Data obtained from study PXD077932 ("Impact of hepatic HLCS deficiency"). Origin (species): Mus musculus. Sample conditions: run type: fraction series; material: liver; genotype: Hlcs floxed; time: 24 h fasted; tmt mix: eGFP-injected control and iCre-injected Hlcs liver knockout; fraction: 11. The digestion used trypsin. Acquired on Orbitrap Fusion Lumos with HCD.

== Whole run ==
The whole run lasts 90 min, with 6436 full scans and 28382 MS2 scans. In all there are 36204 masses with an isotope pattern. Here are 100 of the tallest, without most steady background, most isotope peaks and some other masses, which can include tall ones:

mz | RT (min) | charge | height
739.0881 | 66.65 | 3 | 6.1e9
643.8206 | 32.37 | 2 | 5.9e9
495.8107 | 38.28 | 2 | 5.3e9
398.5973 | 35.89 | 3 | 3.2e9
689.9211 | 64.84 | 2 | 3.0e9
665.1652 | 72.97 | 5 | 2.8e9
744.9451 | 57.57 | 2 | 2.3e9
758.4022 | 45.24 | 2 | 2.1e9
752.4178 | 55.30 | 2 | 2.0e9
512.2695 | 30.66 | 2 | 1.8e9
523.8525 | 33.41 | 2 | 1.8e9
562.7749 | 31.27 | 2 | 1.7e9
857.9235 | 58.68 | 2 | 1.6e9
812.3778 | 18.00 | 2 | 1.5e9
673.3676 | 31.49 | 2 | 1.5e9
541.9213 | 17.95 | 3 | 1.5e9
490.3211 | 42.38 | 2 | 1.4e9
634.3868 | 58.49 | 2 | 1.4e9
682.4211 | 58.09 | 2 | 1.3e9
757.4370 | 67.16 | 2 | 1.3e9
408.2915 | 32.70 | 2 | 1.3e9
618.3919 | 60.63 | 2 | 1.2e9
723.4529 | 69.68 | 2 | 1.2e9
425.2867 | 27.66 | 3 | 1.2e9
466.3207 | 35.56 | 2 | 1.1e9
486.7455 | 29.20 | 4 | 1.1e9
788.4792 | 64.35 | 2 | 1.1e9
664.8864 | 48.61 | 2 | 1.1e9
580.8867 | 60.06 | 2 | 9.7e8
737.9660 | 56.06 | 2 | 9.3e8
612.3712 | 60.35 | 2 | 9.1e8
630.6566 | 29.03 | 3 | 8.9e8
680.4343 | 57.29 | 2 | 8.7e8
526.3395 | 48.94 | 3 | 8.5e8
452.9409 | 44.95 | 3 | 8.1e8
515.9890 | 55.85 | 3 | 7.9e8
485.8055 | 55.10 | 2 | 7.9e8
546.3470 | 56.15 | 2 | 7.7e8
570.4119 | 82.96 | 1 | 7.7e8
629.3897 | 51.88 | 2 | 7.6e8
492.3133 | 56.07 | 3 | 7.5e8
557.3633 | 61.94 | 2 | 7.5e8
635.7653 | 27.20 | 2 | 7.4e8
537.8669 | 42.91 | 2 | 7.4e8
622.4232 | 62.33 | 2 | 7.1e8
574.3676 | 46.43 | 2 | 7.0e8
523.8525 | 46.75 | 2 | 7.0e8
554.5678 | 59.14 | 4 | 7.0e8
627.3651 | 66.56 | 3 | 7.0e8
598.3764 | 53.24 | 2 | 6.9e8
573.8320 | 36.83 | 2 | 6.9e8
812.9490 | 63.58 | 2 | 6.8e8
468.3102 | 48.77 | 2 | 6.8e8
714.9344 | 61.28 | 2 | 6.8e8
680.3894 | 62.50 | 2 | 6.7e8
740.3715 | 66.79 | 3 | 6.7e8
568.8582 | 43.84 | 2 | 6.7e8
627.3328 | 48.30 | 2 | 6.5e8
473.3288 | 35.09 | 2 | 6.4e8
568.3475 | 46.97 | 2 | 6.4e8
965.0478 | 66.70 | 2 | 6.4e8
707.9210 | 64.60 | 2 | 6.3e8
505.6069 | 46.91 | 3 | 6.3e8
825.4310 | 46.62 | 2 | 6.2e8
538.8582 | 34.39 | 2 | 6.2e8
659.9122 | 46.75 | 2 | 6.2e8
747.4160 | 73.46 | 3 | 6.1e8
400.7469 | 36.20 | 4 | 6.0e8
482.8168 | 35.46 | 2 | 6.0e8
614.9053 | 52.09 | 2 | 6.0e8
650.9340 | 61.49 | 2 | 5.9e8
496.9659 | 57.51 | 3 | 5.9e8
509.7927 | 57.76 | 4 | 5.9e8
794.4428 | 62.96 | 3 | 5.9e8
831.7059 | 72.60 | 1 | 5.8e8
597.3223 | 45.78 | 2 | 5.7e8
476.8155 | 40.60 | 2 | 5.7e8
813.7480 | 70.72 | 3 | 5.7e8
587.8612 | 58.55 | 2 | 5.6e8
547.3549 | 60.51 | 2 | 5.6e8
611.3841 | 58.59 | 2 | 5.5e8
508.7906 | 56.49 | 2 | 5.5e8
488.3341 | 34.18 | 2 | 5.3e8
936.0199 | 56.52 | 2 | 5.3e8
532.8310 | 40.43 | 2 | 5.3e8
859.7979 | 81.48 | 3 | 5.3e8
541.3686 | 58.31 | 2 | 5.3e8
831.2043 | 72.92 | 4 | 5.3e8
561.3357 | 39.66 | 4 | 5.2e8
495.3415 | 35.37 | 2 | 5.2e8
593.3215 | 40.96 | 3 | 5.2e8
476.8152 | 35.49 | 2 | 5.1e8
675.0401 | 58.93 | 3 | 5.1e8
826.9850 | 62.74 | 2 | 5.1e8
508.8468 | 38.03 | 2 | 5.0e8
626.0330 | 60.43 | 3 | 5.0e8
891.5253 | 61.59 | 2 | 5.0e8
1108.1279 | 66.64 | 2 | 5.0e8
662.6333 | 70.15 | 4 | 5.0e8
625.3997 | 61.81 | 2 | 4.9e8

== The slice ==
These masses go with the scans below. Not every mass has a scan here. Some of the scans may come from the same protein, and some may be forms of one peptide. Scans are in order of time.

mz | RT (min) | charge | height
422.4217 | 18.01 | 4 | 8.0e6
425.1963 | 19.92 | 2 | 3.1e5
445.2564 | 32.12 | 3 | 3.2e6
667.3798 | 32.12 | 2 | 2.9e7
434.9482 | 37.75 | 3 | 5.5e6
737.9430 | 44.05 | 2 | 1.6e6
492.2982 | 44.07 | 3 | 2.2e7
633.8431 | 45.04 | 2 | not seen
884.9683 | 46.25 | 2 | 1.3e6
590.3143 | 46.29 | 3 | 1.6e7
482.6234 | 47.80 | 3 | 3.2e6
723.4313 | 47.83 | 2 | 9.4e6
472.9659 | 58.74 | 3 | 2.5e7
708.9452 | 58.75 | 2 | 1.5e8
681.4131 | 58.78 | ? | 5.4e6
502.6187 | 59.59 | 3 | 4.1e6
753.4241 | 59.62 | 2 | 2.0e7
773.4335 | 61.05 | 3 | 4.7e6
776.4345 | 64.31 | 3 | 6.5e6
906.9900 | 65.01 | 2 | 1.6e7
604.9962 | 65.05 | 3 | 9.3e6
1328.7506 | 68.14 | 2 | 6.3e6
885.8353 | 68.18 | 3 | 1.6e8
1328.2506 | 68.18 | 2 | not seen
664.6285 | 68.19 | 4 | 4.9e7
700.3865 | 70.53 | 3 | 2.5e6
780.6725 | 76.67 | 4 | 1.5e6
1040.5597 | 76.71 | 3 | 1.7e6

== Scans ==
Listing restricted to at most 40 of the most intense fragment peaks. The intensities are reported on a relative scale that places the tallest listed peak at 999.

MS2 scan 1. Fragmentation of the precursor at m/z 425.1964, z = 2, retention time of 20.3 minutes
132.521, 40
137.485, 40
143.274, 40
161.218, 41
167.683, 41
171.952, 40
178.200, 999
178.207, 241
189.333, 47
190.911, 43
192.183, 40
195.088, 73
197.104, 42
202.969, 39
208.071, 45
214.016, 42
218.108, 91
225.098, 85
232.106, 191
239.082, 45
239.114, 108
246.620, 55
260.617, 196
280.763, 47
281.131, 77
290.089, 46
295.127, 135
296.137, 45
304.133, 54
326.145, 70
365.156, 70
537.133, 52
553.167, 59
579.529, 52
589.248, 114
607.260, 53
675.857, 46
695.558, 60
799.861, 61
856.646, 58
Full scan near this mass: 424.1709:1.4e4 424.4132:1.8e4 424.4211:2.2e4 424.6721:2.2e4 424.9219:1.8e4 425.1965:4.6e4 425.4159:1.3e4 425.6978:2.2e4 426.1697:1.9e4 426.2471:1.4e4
Fragment matches: nothing assigned
Rank 1: unidentified

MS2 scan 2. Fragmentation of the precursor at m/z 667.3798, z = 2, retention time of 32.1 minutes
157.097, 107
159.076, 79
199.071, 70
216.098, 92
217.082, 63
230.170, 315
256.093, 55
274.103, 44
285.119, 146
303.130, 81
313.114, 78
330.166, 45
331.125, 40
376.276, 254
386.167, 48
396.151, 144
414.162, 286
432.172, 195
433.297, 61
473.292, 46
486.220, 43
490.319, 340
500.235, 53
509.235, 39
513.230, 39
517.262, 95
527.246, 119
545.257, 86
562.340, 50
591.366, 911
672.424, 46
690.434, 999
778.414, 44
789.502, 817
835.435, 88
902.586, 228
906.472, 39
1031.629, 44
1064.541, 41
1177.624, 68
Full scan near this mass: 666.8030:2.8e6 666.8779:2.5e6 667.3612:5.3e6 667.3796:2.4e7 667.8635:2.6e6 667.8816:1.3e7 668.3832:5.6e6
Fragment matches:
376.276,y1
490.319,y2
591.366,y3
690.434,y4
789.502,y5
902.586,y6
1031.629,y7
159.076,b2
216.098,b3
303.130,b4
432.172,b5
545.257,b6
473.292,y2-NH3
672.424,y4-H2O
285.119,b4-H2O
414.162,b5-H2O
527.246,b6-H2O
517.262,a6
199.071,SE-H2O internal
217.082,SE internal
256.093,GSE-H2O internal
274.103,GSE internal
330.166,SEI internal
331.125,GGSE internal
230.170,tag ion
Rank 1: TGGSEIVVTNK[TMT6plex] (99%)

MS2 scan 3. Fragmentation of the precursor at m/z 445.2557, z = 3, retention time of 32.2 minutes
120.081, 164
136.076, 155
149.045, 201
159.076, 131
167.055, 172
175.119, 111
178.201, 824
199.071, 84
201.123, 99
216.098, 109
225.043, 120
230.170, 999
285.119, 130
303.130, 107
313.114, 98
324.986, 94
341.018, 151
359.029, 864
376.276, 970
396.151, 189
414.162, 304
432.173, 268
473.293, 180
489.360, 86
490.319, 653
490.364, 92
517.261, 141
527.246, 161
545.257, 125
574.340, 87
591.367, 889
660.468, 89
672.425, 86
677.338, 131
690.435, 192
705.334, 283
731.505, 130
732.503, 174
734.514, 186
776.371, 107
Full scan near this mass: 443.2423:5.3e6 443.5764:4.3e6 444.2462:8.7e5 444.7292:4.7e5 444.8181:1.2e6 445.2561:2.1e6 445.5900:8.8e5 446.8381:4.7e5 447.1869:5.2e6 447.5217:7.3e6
The same neutral mass as scan 2, in a different charge state and at about the same time. Shared peaks include scan 2's b3, b4, b5, b6, y1, y2, y3 and y4.
Fragment matches:
376.276,y1
490.319,y2
591.367,y3
690.435,y4
159.076,b2
216.098,b3
303.130,b4
432.173,b5
545.257,b6
473.293,y2-NH3
574.340,y3-NH3
672.425,y4-H2O
285.119,b4-H2O
414.162,b5-H2O
527.246,b6-H2O
517.261,a6
201.123,VT internal
230.170,tag ion
Rank 1: TGGSEIVVTNK[TMT6plex] (99%)

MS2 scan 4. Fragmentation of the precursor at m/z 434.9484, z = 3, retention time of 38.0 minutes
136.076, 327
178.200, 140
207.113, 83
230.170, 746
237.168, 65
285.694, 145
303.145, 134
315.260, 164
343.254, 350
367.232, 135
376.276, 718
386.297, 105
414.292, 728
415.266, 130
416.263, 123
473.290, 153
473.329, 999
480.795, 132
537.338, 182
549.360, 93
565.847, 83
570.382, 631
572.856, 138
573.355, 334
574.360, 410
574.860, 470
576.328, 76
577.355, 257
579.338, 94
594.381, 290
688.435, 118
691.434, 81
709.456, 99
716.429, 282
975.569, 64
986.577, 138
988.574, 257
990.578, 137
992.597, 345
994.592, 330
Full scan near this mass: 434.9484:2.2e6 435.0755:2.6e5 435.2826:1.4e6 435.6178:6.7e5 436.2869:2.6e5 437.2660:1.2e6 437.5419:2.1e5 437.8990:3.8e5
Fragment matches:
376.276,y1
473.329,y2
237.168,y2²⁺
570.382,y3
285.694,y3²⁺
480.795,y6²⁺
343.254,b1
414.292,b2
577.355,b3
367.232,b4²⁺
709.456,y4-NH3
716.429,b4-NH3
315.260,a1
386.297,a2
549.360,a3
136.076,imm(Y)
230.170,tag ion
Rank 1: [TMT6plex]-LAYRPPK[TMT6plex] (99%)

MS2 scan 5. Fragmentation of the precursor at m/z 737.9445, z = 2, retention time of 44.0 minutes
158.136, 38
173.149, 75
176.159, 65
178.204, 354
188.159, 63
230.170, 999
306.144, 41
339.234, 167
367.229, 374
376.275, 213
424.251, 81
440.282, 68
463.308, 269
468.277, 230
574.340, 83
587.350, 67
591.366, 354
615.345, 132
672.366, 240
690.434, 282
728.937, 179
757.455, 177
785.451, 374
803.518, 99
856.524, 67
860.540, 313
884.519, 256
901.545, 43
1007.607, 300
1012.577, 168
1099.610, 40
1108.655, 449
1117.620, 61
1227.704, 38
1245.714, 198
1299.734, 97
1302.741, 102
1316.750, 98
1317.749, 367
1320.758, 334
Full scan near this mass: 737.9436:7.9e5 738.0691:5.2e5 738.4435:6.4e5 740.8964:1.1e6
Fragment matches:
376.275,y1
463.308,y2
591.366,y3
690.434,y4
803.518,y5
860.540,y6
1007.607,y7
1108.655,y8
367.229,b1
468.277,b2
615.345,b3
672.366,b4
785.451,b5
884.519,b6
1012.577,b7
1099.610,b8
574.340,y3-NH3
339.234,a1
440.282,a2
587.350,a3
757.455,a5
856.524,a6
728.937,precursor-H2O²⁺
306.144,TFG internal
230.170,tag ion
Rank 1: [TMT6plex]-HTFGLVQSK[TMT6plex] (99%)

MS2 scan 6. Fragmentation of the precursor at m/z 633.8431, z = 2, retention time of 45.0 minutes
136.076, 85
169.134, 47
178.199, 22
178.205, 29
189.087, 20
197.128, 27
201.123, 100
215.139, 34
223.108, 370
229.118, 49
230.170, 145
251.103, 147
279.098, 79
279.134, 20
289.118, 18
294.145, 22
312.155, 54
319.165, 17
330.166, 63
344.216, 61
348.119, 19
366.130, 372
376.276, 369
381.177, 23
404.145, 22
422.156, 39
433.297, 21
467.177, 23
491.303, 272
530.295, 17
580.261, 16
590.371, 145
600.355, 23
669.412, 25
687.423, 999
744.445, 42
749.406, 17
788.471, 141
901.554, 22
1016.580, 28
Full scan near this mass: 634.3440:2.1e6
Fragment matches:
376.276,y1
491.303,y2
590.371,y3
687.423,y4
344.216,y4²⁺
788.471,y5
901.554,y6
1016.580,y7
251.103,b2
366.130,b3
580.261,b5
669.412,y4-H2O
348.119,b3-H2O
223.108,a2
169.134,PV-CO internal
197.128,PV internal
201.123,DL-CO internal
215.139,LT internal
229.118,DL internal
279.098,YD internal
312.155,PVD internal
330.166,DLT internal
136.076,imm(Y)
230.170,tag ion
Rank 1: SYDLTPVDK[TMT6plex] (99%)

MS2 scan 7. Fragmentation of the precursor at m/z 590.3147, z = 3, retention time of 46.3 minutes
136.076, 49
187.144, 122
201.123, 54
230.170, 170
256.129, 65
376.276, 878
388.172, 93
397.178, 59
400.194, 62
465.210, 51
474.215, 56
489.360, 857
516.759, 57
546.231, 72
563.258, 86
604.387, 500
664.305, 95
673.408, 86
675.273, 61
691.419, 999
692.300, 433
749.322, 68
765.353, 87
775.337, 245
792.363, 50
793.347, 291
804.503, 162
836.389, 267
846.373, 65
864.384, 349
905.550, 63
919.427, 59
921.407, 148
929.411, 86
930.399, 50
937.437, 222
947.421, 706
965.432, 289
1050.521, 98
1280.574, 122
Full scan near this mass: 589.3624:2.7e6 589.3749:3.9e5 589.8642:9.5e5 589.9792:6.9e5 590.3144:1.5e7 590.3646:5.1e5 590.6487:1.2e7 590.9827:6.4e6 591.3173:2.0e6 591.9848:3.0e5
Fragment matches:
376.276,y1
489.360,y2
604.387,y3
691.419,y4
804.503,y5
905.550,y6
400.194,b3
563.258,b4
692.300,b5
793.347,b6
397.178,b6²⁺
864.384,b7
965.432,b8
1280.574,b11
673.408,y4-H2O
546.231,b4-NH3
675.273,b5-NH3
775.337,b6-H2O
388.172,b6-H2O²⁺
846.373,b7-H2O
947.421,b8-H2O
474.215,b8-H2O²⁺
664.305,a5
765.353,a6
836.389,a7
937.437,a8
201.123,LS internal
136.076,imm(Y)
230.170,tag ion
Rank 1: QRDYETATLSDIK[TMT6plex] (99%)

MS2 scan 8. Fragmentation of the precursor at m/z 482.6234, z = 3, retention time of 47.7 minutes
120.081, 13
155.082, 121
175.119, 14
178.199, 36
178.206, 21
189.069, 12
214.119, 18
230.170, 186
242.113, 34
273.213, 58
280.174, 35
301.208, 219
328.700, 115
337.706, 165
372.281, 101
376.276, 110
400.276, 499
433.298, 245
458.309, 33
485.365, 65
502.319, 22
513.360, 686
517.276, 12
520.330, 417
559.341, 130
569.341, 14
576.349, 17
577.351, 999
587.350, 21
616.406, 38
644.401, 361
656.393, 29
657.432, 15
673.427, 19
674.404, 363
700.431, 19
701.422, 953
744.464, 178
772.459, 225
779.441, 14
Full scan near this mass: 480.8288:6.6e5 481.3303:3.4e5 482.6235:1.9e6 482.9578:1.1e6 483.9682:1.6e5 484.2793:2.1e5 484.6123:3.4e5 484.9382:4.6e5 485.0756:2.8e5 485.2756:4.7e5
Fragment matches:
376.276,y1
433.298,y2
520.330,y3
577.351,y4
674.404,y5
337.706,y5²⁺
301.208,b1
400.276,b2
513.360,b3
644.401,b4
701.422,b5
772.459,b6
502.319,y3-H2O
559.341,y4-H2O
280.174,y4-H2O²⁺
656.393,y5-H2O
328.700,y5-H2O²⁺
273.213,a1
372.281,a2
485.365,a3
616.406,a4
673.427,a5
744.464,a6
155.082,PG internal
189.069,MG internal
242.113,PGS internal
230.170,tag ion
Rank 1: [TMT6plex]-AVIMGAPGSGK[TMT6plex] (99%)

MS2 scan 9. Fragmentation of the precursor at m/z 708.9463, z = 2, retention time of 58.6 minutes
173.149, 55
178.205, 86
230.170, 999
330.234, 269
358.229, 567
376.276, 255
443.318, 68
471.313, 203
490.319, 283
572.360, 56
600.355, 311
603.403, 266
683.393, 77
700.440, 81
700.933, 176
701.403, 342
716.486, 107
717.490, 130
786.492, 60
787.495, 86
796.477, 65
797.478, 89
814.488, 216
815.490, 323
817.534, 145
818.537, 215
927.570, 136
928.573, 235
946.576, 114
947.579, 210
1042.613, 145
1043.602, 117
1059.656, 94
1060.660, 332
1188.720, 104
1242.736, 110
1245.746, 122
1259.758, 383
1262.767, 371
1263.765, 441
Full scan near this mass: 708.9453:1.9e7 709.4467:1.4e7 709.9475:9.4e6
Fragment matches:
376.276,y1
490.319,y2
603.403,y3
716.486,y4
817.534,y5
946.576,y6
1059.656,y7
358.229,b1
471.313,b2
600.355,b3
701.403,b4
814.488,b5
927.570,b6
928.573,y6-H2O
683.393,b4-H2O
796.477,b5-H2O
330.234,a1
443.318,a2
572.360,a3
786.492,a5
230.170,tag ion
Rank 1: [TMT6plex]-QLETILNK[TMT6plex] (99%)

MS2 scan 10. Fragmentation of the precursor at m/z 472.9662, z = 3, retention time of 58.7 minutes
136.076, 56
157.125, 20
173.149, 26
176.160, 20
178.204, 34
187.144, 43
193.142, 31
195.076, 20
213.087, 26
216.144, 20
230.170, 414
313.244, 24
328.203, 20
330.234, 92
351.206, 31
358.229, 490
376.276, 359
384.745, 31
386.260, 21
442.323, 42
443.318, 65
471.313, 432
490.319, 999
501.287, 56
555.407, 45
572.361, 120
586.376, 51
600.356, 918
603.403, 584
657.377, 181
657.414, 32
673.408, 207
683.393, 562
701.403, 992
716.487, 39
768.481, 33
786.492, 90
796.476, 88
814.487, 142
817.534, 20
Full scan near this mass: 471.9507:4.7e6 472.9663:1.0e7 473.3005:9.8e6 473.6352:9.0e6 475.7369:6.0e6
The same neutral mass as scan 9, at another charge and at about the same time. Recurring here: that scan's b3, b4, b5, y1, y2, y3, y4 and y5.
Fragment matches:
376.276,y1
490.319,y2
603.403,y3
716.487,y4
817.534,y5
358.229,b1
471.313,b2
600.356,b3
701.403,b4
814.487,b5
586.376,y3-NH3
683.393,b4-H2O
796.476,b5-H2O
330.234,a1
443.318,a2
572.361,a3
673.408,a4
786.492,a5
230.170,tag ion
Rank 1: [TMT6plex]-QLETILNK[TMT6plex] (99%)

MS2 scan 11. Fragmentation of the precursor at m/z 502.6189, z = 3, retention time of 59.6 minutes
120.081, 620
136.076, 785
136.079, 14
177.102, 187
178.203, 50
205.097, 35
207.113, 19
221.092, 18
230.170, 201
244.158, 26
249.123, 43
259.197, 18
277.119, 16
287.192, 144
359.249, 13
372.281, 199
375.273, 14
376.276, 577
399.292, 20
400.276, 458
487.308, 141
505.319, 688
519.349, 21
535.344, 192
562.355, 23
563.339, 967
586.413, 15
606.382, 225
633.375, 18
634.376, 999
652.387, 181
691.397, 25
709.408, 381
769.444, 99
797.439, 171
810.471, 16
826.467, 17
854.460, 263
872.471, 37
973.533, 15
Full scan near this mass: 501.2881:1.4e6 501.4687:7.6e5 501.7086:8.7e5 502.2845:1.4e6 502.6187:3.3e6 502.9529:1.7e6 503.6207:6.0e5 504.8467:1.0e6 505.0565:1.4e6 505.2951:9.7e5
Fragment matches:
376.276,y1
505.319,y2
652.387,y3
709.408,y4
872.471,y5
287.192,b1
400.276,b2
563.339,b3
634.376,b4
797.439,b5
854.460,b6
359.249,y1-NH3
487.308,y2-H2O
244.158,y2-H2O²⁺
691.397,y4-H2O
259.197,a1
372.281,a2
535.344,a3
606.382,a4
769.444,a5
826.467,a6
177.102,GF-CO internal
205.097,GF internal
221.092,YG internal
249.123,FE-CO internal
277.119,FE internal
120.081,imm(F)
136.076,imm(Y)
230.170,tag ion
Rank 1: [TMT6plex]-GIYAYGFEK[TMT6plex] (99%)

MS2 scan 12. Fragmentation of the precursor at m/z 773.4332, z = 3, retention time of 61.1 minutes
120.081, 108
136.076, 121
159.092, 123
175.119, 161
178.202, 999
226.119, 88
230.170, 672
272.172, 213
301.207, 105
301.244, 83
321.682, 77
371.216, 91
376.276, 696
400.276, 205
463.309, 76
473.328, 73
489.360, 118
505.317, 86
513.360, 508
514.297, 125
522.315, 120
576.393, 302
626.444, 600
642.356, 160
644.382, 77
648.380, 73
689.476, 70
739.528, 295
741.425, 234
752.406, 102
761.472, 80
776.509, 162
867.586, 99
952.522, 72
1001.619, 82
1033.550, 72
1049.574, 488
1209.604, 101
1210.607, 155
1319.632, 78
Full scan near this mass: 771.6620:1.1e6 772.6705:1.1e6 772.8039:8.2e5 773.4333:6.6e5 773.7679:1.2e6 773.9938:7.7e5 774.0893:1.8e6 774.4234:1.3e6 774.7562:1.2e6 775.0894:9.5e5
Fragment matches:
175.119,y1
272.172,y2
522.315,y4
752.406,y6
952.522,y8
1049.574,y9
1209.604,y10
301.207,b1
400.276,b2
513.360,b3
626.444,b4
739.528,b5
867.586,b6
230.170,tag ion
Rank 1: [TMT6plex]-AVLLLQNQC[Carbamidomethyl]PSITEHIPR (99%)

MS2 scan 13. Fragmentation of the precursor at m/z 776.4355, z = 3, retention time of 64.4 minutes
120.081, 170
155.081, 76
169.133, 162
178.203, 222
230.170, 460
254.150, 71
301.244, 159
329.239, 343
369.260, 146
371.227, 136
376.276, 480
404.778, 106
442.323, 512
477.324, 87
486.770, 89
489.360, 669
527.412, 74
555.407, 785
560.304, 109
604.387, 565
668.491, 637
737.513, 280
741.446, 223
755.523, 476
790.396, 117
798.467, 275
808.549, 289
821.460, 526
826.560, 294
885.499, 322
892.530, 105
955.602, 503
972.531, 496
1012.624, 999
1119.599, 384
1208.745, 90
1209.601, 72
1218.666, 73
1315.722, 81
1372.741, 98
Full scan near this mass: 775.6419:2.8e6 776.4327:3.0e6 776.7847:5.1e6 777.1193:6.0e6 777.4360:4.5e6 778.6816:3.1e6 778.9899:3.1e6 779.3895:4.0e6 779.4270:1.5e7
Fragment matches:
376.276,y1
477.324,y2
892.530,y6
329.239,b1
821.460,b5
1209.601,b9
301.244,a1
230.170,tag ion
Rank 1: [TMT6plex]-VTLYDPM[Oxidation]SGILTSVQTK[TMT6plex] (90%)
Probable second peptide in the scan: [TMT6plex]-VIIISAEGPVFSSGHDLK[TMT6plex] (3+, m/z 776.45): b2 442.323, y2 489.360, b3 555.407, y3 604.387, b4 668.491, y4 741.446, b5 755.523, y5 798.467, b6 826.560, y6 885.499, b7 955.602, y7 972.531, b8 1012.624, y8 1119.599, b10 1208.745, y9 1218.666, y10 1315.722, y11 1372.741

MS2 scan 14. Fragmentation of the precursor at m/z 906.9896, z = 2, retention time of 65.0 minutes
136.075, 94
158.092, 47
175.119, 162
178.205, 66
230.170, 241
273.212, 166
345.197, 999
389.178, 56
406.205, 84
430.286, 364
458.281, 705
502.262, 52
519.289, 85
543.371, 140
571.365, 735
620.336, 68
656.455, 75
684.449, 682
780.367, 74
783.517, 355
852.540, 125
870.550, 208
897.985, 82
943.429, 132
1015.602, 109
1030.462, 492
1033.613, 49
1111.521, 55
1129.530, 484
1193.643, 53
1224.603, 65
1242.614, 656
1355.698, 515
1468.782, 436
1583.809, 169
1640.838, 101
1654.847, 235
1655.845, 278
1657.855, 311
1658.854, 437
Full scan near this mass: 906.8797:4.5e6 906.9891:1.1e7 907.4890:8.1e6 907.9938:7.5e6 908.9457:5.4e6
Fragment matches:
175.119,y1
406.205,y4
519.289,y5
620.336,y6
780.367,y7
943.429,y8
1030.462,y9
1129.530,y10
1242.614,y11
1355.698,y12
1468.782,y13
345.197,b1
458.281,b2
571.365,b3
684.449,b4
783.517,b5
870.550,b6
1033.613,b7
1193.643,b8
158.092,y1-NH3
389.178,y4-NH3
502.262,y5-NH3
1111.521,y10-H2O
1224.603,y11-H2O
852.540,b6-H2O
1015.602,b7-H2O
430.286,a2
543.371,a3
656.455,a4
897.985,precursor-H2O²⁺
136.075,imm(Y)
230.170,tag ion
Rank 1: [TMT6plex]-DIILVSYC[Carbamidomethyl]TLGSSR (99%)

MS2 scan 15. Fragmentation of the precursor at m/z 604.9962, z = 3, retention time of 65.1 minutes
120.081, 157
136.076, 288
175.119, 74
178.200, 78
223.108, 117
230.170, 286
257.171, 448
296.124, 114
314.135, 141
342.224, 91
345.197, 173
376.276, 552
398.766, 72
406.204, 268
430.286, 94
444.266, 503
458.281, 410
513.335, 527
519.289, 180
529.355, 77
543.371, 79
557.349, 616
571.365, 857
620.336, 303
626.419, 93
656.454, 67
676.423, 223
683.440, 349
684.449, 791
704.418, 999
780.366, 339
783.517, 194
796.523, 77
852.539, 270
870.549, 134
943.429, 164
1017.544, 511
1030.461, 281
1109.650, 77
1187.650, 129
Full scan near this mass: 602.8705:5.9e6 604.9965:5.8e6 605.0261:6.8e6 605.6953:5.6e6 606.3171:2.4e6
Same neutral mass as scan 14, at another charge and at about the same time. The peaks in common include scan 14's b6, y1, y4, y5, y6, y7, y8 and y9.
Fragment matches:
175.119,y1
406.204,y4
519.289,y5
620.336,y6
780.366,y7
943.429,y8
1030.461,y9
345.197,b1
458.281,b2
571.365,b3
684.449,b4
783.517,b5
870.549,b6
852.539,b6-H2O
430.286,a2
543.371,a3
656.454,a4
136.076,imm(Y)
230.170,tag ion
Rank 1: [TMT6plex]-DIILVSYC[Carbamidomethyl]TLGSSR (99%)
Probable second peptide in the scan: [TMT6plex]-VDLFPTDIGLHK[TMT6plex] (3+, m/z 605.03): y1 376.276, b2 444.266, y2 513.335, b3 557.349, y3 626.419, y4 683.440, b4 704.418, y5 796.523, b7 1017.544, y8 1109.650, b9 1187.650

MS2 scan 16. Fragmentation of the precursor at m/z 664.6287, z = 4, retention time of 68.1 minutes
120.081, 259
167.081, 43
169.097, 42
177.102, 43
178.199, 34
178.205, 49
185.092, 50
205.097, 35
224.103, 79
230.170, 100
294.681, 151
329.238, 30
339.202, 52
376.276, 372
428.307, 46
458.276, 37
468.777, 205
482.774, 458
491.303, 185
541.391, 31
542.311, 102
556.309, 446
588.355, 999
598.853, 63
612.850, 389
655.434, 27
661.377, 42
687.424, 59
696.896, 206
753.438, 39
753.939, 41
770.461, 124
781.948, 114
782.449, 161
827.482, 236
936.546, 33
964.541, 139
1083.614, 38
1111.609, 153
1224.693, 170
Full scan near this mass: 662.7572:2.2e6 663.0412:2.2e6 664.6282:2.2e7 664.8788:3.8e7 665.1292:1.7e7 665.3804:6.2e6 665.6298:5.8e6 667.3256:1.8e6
Fragment matches:
376.276,y1
491.303,y2
588.355,y3
294.681,y3²⁺
687.424,y4
329.238,b1
428.307,b2
541.391,b3
655.434,b4
770.461,b5
827.482,b6
964.541,b7
482.774,b7²⁺
1111.609,b8
556.309,b8²⁺
1224.693,b9
612.850,b9²⁺
661.377,b10²⁺
696.896,b11²⁺
753.438,b12²⁺
781.948,b13²⁺
936.546,a7
1083.614,a8
169.097,PA internal
177.102,GF-CO internal
205.097,GF internal
339.202,PALG internal
120.081,imm(F)
230.170,tag ion
753.939,b12²⁺ iso1
782.449,b13²⁺ iso1
Rank 1: [TMT6plex]-VVLNDGHFIPALGFGTTVPDK[TMT6plex] (99%)

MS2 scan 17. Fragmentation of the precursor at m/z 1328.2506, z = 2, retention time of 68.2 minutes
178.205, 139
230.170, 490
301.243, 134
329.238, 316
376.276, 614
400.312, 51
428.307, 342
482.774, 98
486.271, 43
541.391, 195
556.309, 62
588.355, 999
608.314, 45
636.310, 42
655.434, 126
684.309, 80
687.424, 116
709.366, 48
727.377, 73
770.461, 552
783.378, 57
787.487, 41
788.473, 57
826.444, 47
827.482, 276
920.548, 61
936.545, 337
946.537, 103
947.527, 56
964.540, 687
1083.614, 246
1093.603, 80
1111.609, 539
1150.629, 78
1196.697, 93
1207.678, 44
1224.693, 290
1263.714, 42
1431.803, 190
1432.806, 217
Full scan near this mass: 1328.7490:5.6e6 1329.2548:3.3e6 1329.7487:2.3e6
Same neutral mass as scan 16, in a different charge state and at about the same time. Recurring here: scan 16's b5, b6, b7, b8, b9, y1, y3 and y4.
Fragment matches:
376.276,y1
588.355,y3
687.424,y4
788.473,y5
946.537,y7
1093.603,y8
1150.629,y9
1263.714,y10
1431.803,y12
329.238,b1
428.307,b2
541.391,b3
655.434,b4
770.461,b5
827.482,b6
964.540,b7
1111.609,b8
1224.693,b9
301.243,a1
400.312,a2
936.545,a7
1083.614,a8
1196.697,a9
486.271,PALGF internal
230.170,tag ion
1432.806,y12 iso1
Rank 1: [TMT6plex]-VVLNDGHFIPALGFGTTVPDK[TMT6plex] (99%)

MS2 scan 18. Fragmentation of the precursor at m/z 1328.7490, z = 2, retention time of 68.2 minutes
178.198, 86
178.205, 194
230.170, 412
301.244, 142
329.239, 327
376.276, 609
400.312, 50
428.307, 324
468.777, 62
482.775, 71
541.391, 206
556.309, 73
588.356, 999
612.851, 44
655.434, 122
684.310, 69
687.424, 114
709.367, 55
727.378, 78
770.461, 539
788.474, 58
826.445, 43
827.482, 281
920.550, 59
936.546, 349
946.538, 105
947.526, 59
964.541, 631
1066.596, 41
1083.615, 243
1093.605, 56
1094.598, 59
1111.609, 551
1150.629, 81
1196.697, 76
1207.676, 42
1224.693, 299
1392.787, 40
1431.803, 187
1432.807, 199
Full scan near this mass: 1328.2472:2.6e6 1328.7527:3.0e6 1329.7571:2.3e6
Fragment matches:
376.276,y1
588.356,y3
687.424,y4
788.474,y5
946.538,y7
1093.605,y8
1150.629,y9
1431.803,y12
329.239,b1
428.307,b2
541.391,b3
655.434,b4
770.461,b5
827.482,b6
964.541,b7
1111.609,b8
1224.693,b9
1392.787,b11
1207.676,b9-NH3
301.244,a1
400.312,a2
936.546,a7
1083.615,a8
1196.697,a9
230.170,tag ion
1432.807,y12 iso1
Rank 1: [TMT6plex]-VVLNDGHFIPALGFGTTVPDK[TMT6plex] at M+1 (99%)

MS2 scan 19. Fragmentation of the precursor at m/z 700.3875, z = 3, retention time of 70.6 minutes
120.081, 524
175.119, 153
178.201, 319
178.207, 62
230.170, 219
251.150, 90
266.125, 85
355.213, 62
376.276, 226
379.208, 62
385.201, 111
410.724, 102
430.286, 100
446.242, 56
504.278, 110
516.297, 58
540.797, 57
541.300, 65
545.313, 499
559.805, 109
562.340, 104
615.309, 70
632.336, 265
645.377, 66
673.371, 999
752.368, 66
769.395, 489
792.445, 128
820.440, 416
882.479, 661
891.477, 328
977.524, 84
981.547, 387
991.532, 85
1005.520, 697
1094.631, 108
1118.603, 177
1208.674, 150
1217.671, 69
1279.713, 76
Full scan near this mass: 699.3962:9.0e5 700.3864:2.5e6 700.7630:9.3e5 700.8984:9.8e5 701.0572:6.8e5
Fragment matches:
175.119,y1
504.278,y4
632.336,y5
769.395,y6
385.201,y6²⁺
882.479,y7
981.547,y8
1094.631,y9
1208.674,y10
1279.713,y11
430.286,b2
545.313,b3
673.371,b4
820.440,b5
891.477,b6
1005.520,b7
1118.603,b8
1217.671,b9
615.309,y5-NH3
752.368,y6-NH3
645.377,a4
792.445,a5
977.524,a7
251.150,LH internal
266.125,HQ internal
379.208,LHQ internal
446.242,FANL internal
120.081,imm(F)
230.170,tag ion
Rank 1: [TMT6plex]-SIDQFANLVLHQTVER (99%)

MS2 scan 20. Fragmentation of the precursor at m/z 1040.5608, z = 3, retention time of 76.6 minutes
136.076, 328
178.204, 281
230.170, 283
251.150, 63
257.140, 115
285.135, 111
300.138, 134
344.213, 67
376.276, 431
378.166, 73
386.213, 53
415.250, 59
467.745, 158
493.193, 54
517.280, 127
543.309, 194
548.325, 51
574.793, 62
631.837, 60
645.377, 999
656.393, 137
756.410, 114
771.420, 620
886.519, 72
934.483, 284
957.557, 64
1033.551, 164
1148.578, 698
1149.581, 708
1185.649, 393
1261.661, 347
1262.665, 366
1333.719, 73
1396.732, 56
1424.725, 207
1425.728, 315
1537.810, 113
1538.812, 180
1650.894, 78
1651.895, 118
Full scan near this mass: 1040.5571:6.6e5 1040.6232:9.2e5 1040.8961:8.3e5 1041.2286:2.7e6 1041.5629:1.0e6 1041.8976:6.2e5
Fragment matches:
376.276,y1
548.325,y3
645.377,y4
886.519,y6
957.557,y7
1185.649,y9
344.213,b1
415.250,b2
543.309,b3
656.393,b4
771.420,b5
934.483,b6
1033.551,b7
1148.578,b8
1261.661,b9
1424.725,b10
1537.810,b11
1650.894,b12
756.410,y5-NH3
1396.732,a10
251.150,IH internal
257.140,HF-CO internal
285.135,HF internal
300.138,PMA internal
378.166,DYV internal
493.193,DYVD internal
136.076,imm(Y)
230.170,tag ion
1149.581,b8 iso1
1262.665,b9 iso1
1425.728,b10 iso1
1538.812,b11 iso1
1651.895,b12 iso1
Rank 1: [TMT6plex]-NAQLDYVDLYIIHFPMALQPGDK[TMT6plex] (99%)

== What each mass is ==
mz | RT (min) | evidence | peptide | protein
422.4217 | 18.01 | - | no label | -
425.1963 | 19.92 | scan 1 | no label | -
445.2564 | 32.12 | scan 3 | TGGSEIVVTNK[TMT6plex] | Nedd4
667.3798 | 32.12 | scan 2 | TGGSEIVVTNK[TMT6plex] | Nedd4
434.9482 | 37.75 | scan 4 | [TMT6plex]-LAYRPPK[TMT6plex] | Cyc1
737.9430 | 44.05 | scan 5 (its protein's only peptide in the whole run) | [TMT6plex]-HTFGLVQSK[TMT6plex] | Tmem205 (rests on one peptide)
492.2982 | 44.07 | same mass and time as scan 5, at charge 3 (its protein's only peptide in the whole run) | [TMT6plex]-HTFGLVQSK[TMT6plex] | Tmem205 (rests on one peptide)
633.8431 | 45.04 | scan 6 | SYDLTPVDK[TMT6plex] | Scfd1
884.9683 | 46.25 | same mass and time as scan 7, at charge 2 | QRDYETATLSDIK[TMT6plex] | Actn4
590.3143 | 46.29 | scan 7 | QRDYETATLSDIK[TMT6plex] | Actn4
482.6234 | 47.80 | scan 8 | [TMT6plex]-AVIMGAPGSGK[TMT6plex] | Ak3
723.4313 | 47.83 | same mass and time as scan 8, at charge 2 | [TMT6plex]-AVIMGAPGSGK[TMT6plex] | Ak3
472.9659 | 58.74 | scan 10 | [TMT6plex]-QLETILNK[TMT6plex] | Akr1c14
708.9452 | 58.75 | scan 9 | [TMT6plex]-QLETILNK[TMT6plex] | Akr1c14
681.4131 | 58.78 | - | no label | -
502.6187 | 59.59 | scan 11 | [TMT6plex]-GIYAYGFEK[TMT6plex] | Eif4a2 (or a close relative)
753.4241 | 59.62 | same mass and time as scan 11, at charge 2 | [TMT6plex]-GIYAYGFEK[TMT6plex] | Eif4a2 (or a close relative)
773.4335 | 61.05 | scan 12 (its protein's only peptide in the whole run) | [TMT6plex]-AVLLLQNQC[Carbamidomethyl]PSITEHIPR | Lss (rests on one peptide)
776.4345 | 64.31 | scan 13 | [TMT6plex]-VTLYDPM[Oxidation]SGILTSVQTK[TMT6plex] | Nedd4
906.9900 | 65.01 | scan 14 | [TMT6plex]-DIILVSYC[Carbamidomethyl]TLGSSR | Akr1c14
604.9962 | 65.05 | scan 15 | [TMT6plex]-DIILVSYC[Carbamidomethyl]TLGSSR | Akr1c14
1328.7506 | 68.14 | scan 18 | [TMT6plex]-VVLNDGHFIPALGFGTTVPDK[TMT6plex] at M+1 | Akr1c14
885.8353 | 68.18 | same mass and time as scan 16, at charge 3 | [TMT6plex]-VVLNDGHFIPALGFGTTVPDK[TMT6plex] | Akr1c14
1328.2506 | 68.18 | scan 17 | [TMT6plex]-VVLNDGHFIPALGFGTTVPDK[TMT6plex] | Akr1c14
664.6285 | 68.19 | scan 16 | [TMT6plex]-VVLNDGHFIPALGFGTTVPDK[TMT6plex] | Akr1c14
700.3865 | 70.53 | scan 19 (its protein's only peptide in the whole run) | [TMT6plex]-SIDQFANLVLHQTVER | Lsm1 (rests on one peptide)
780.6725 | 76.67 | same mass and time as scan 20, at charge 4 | [TMT6plex]-NAQLDYVDLYIIHFPMALQPGDK[TMT6plex] | Akr1c14
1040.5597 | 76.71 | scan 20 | [TMT6plex]-NAQLDYVDLYIIHFPMALQPGDK[TMT6plex] | Akr1c14

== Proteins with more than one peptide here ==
- Scans 2, 3 and 13: 2 peptides of E3 ubiquitin-protein ligase NEDD4 (Nedd4, P46935). These scans cover residues 105-121 and 704-714 of its 887 residues.
- Scans 9, 10, 14, 15, 16, 17, 18 and 20: 4 peptides of 3-alpha-hydroxysteroid dehydrogenase type 1 (Akr1c14, Q91WT7). These scans cover residues 8-28, 105-127, 172-179 and 210-223 of its 323 residues.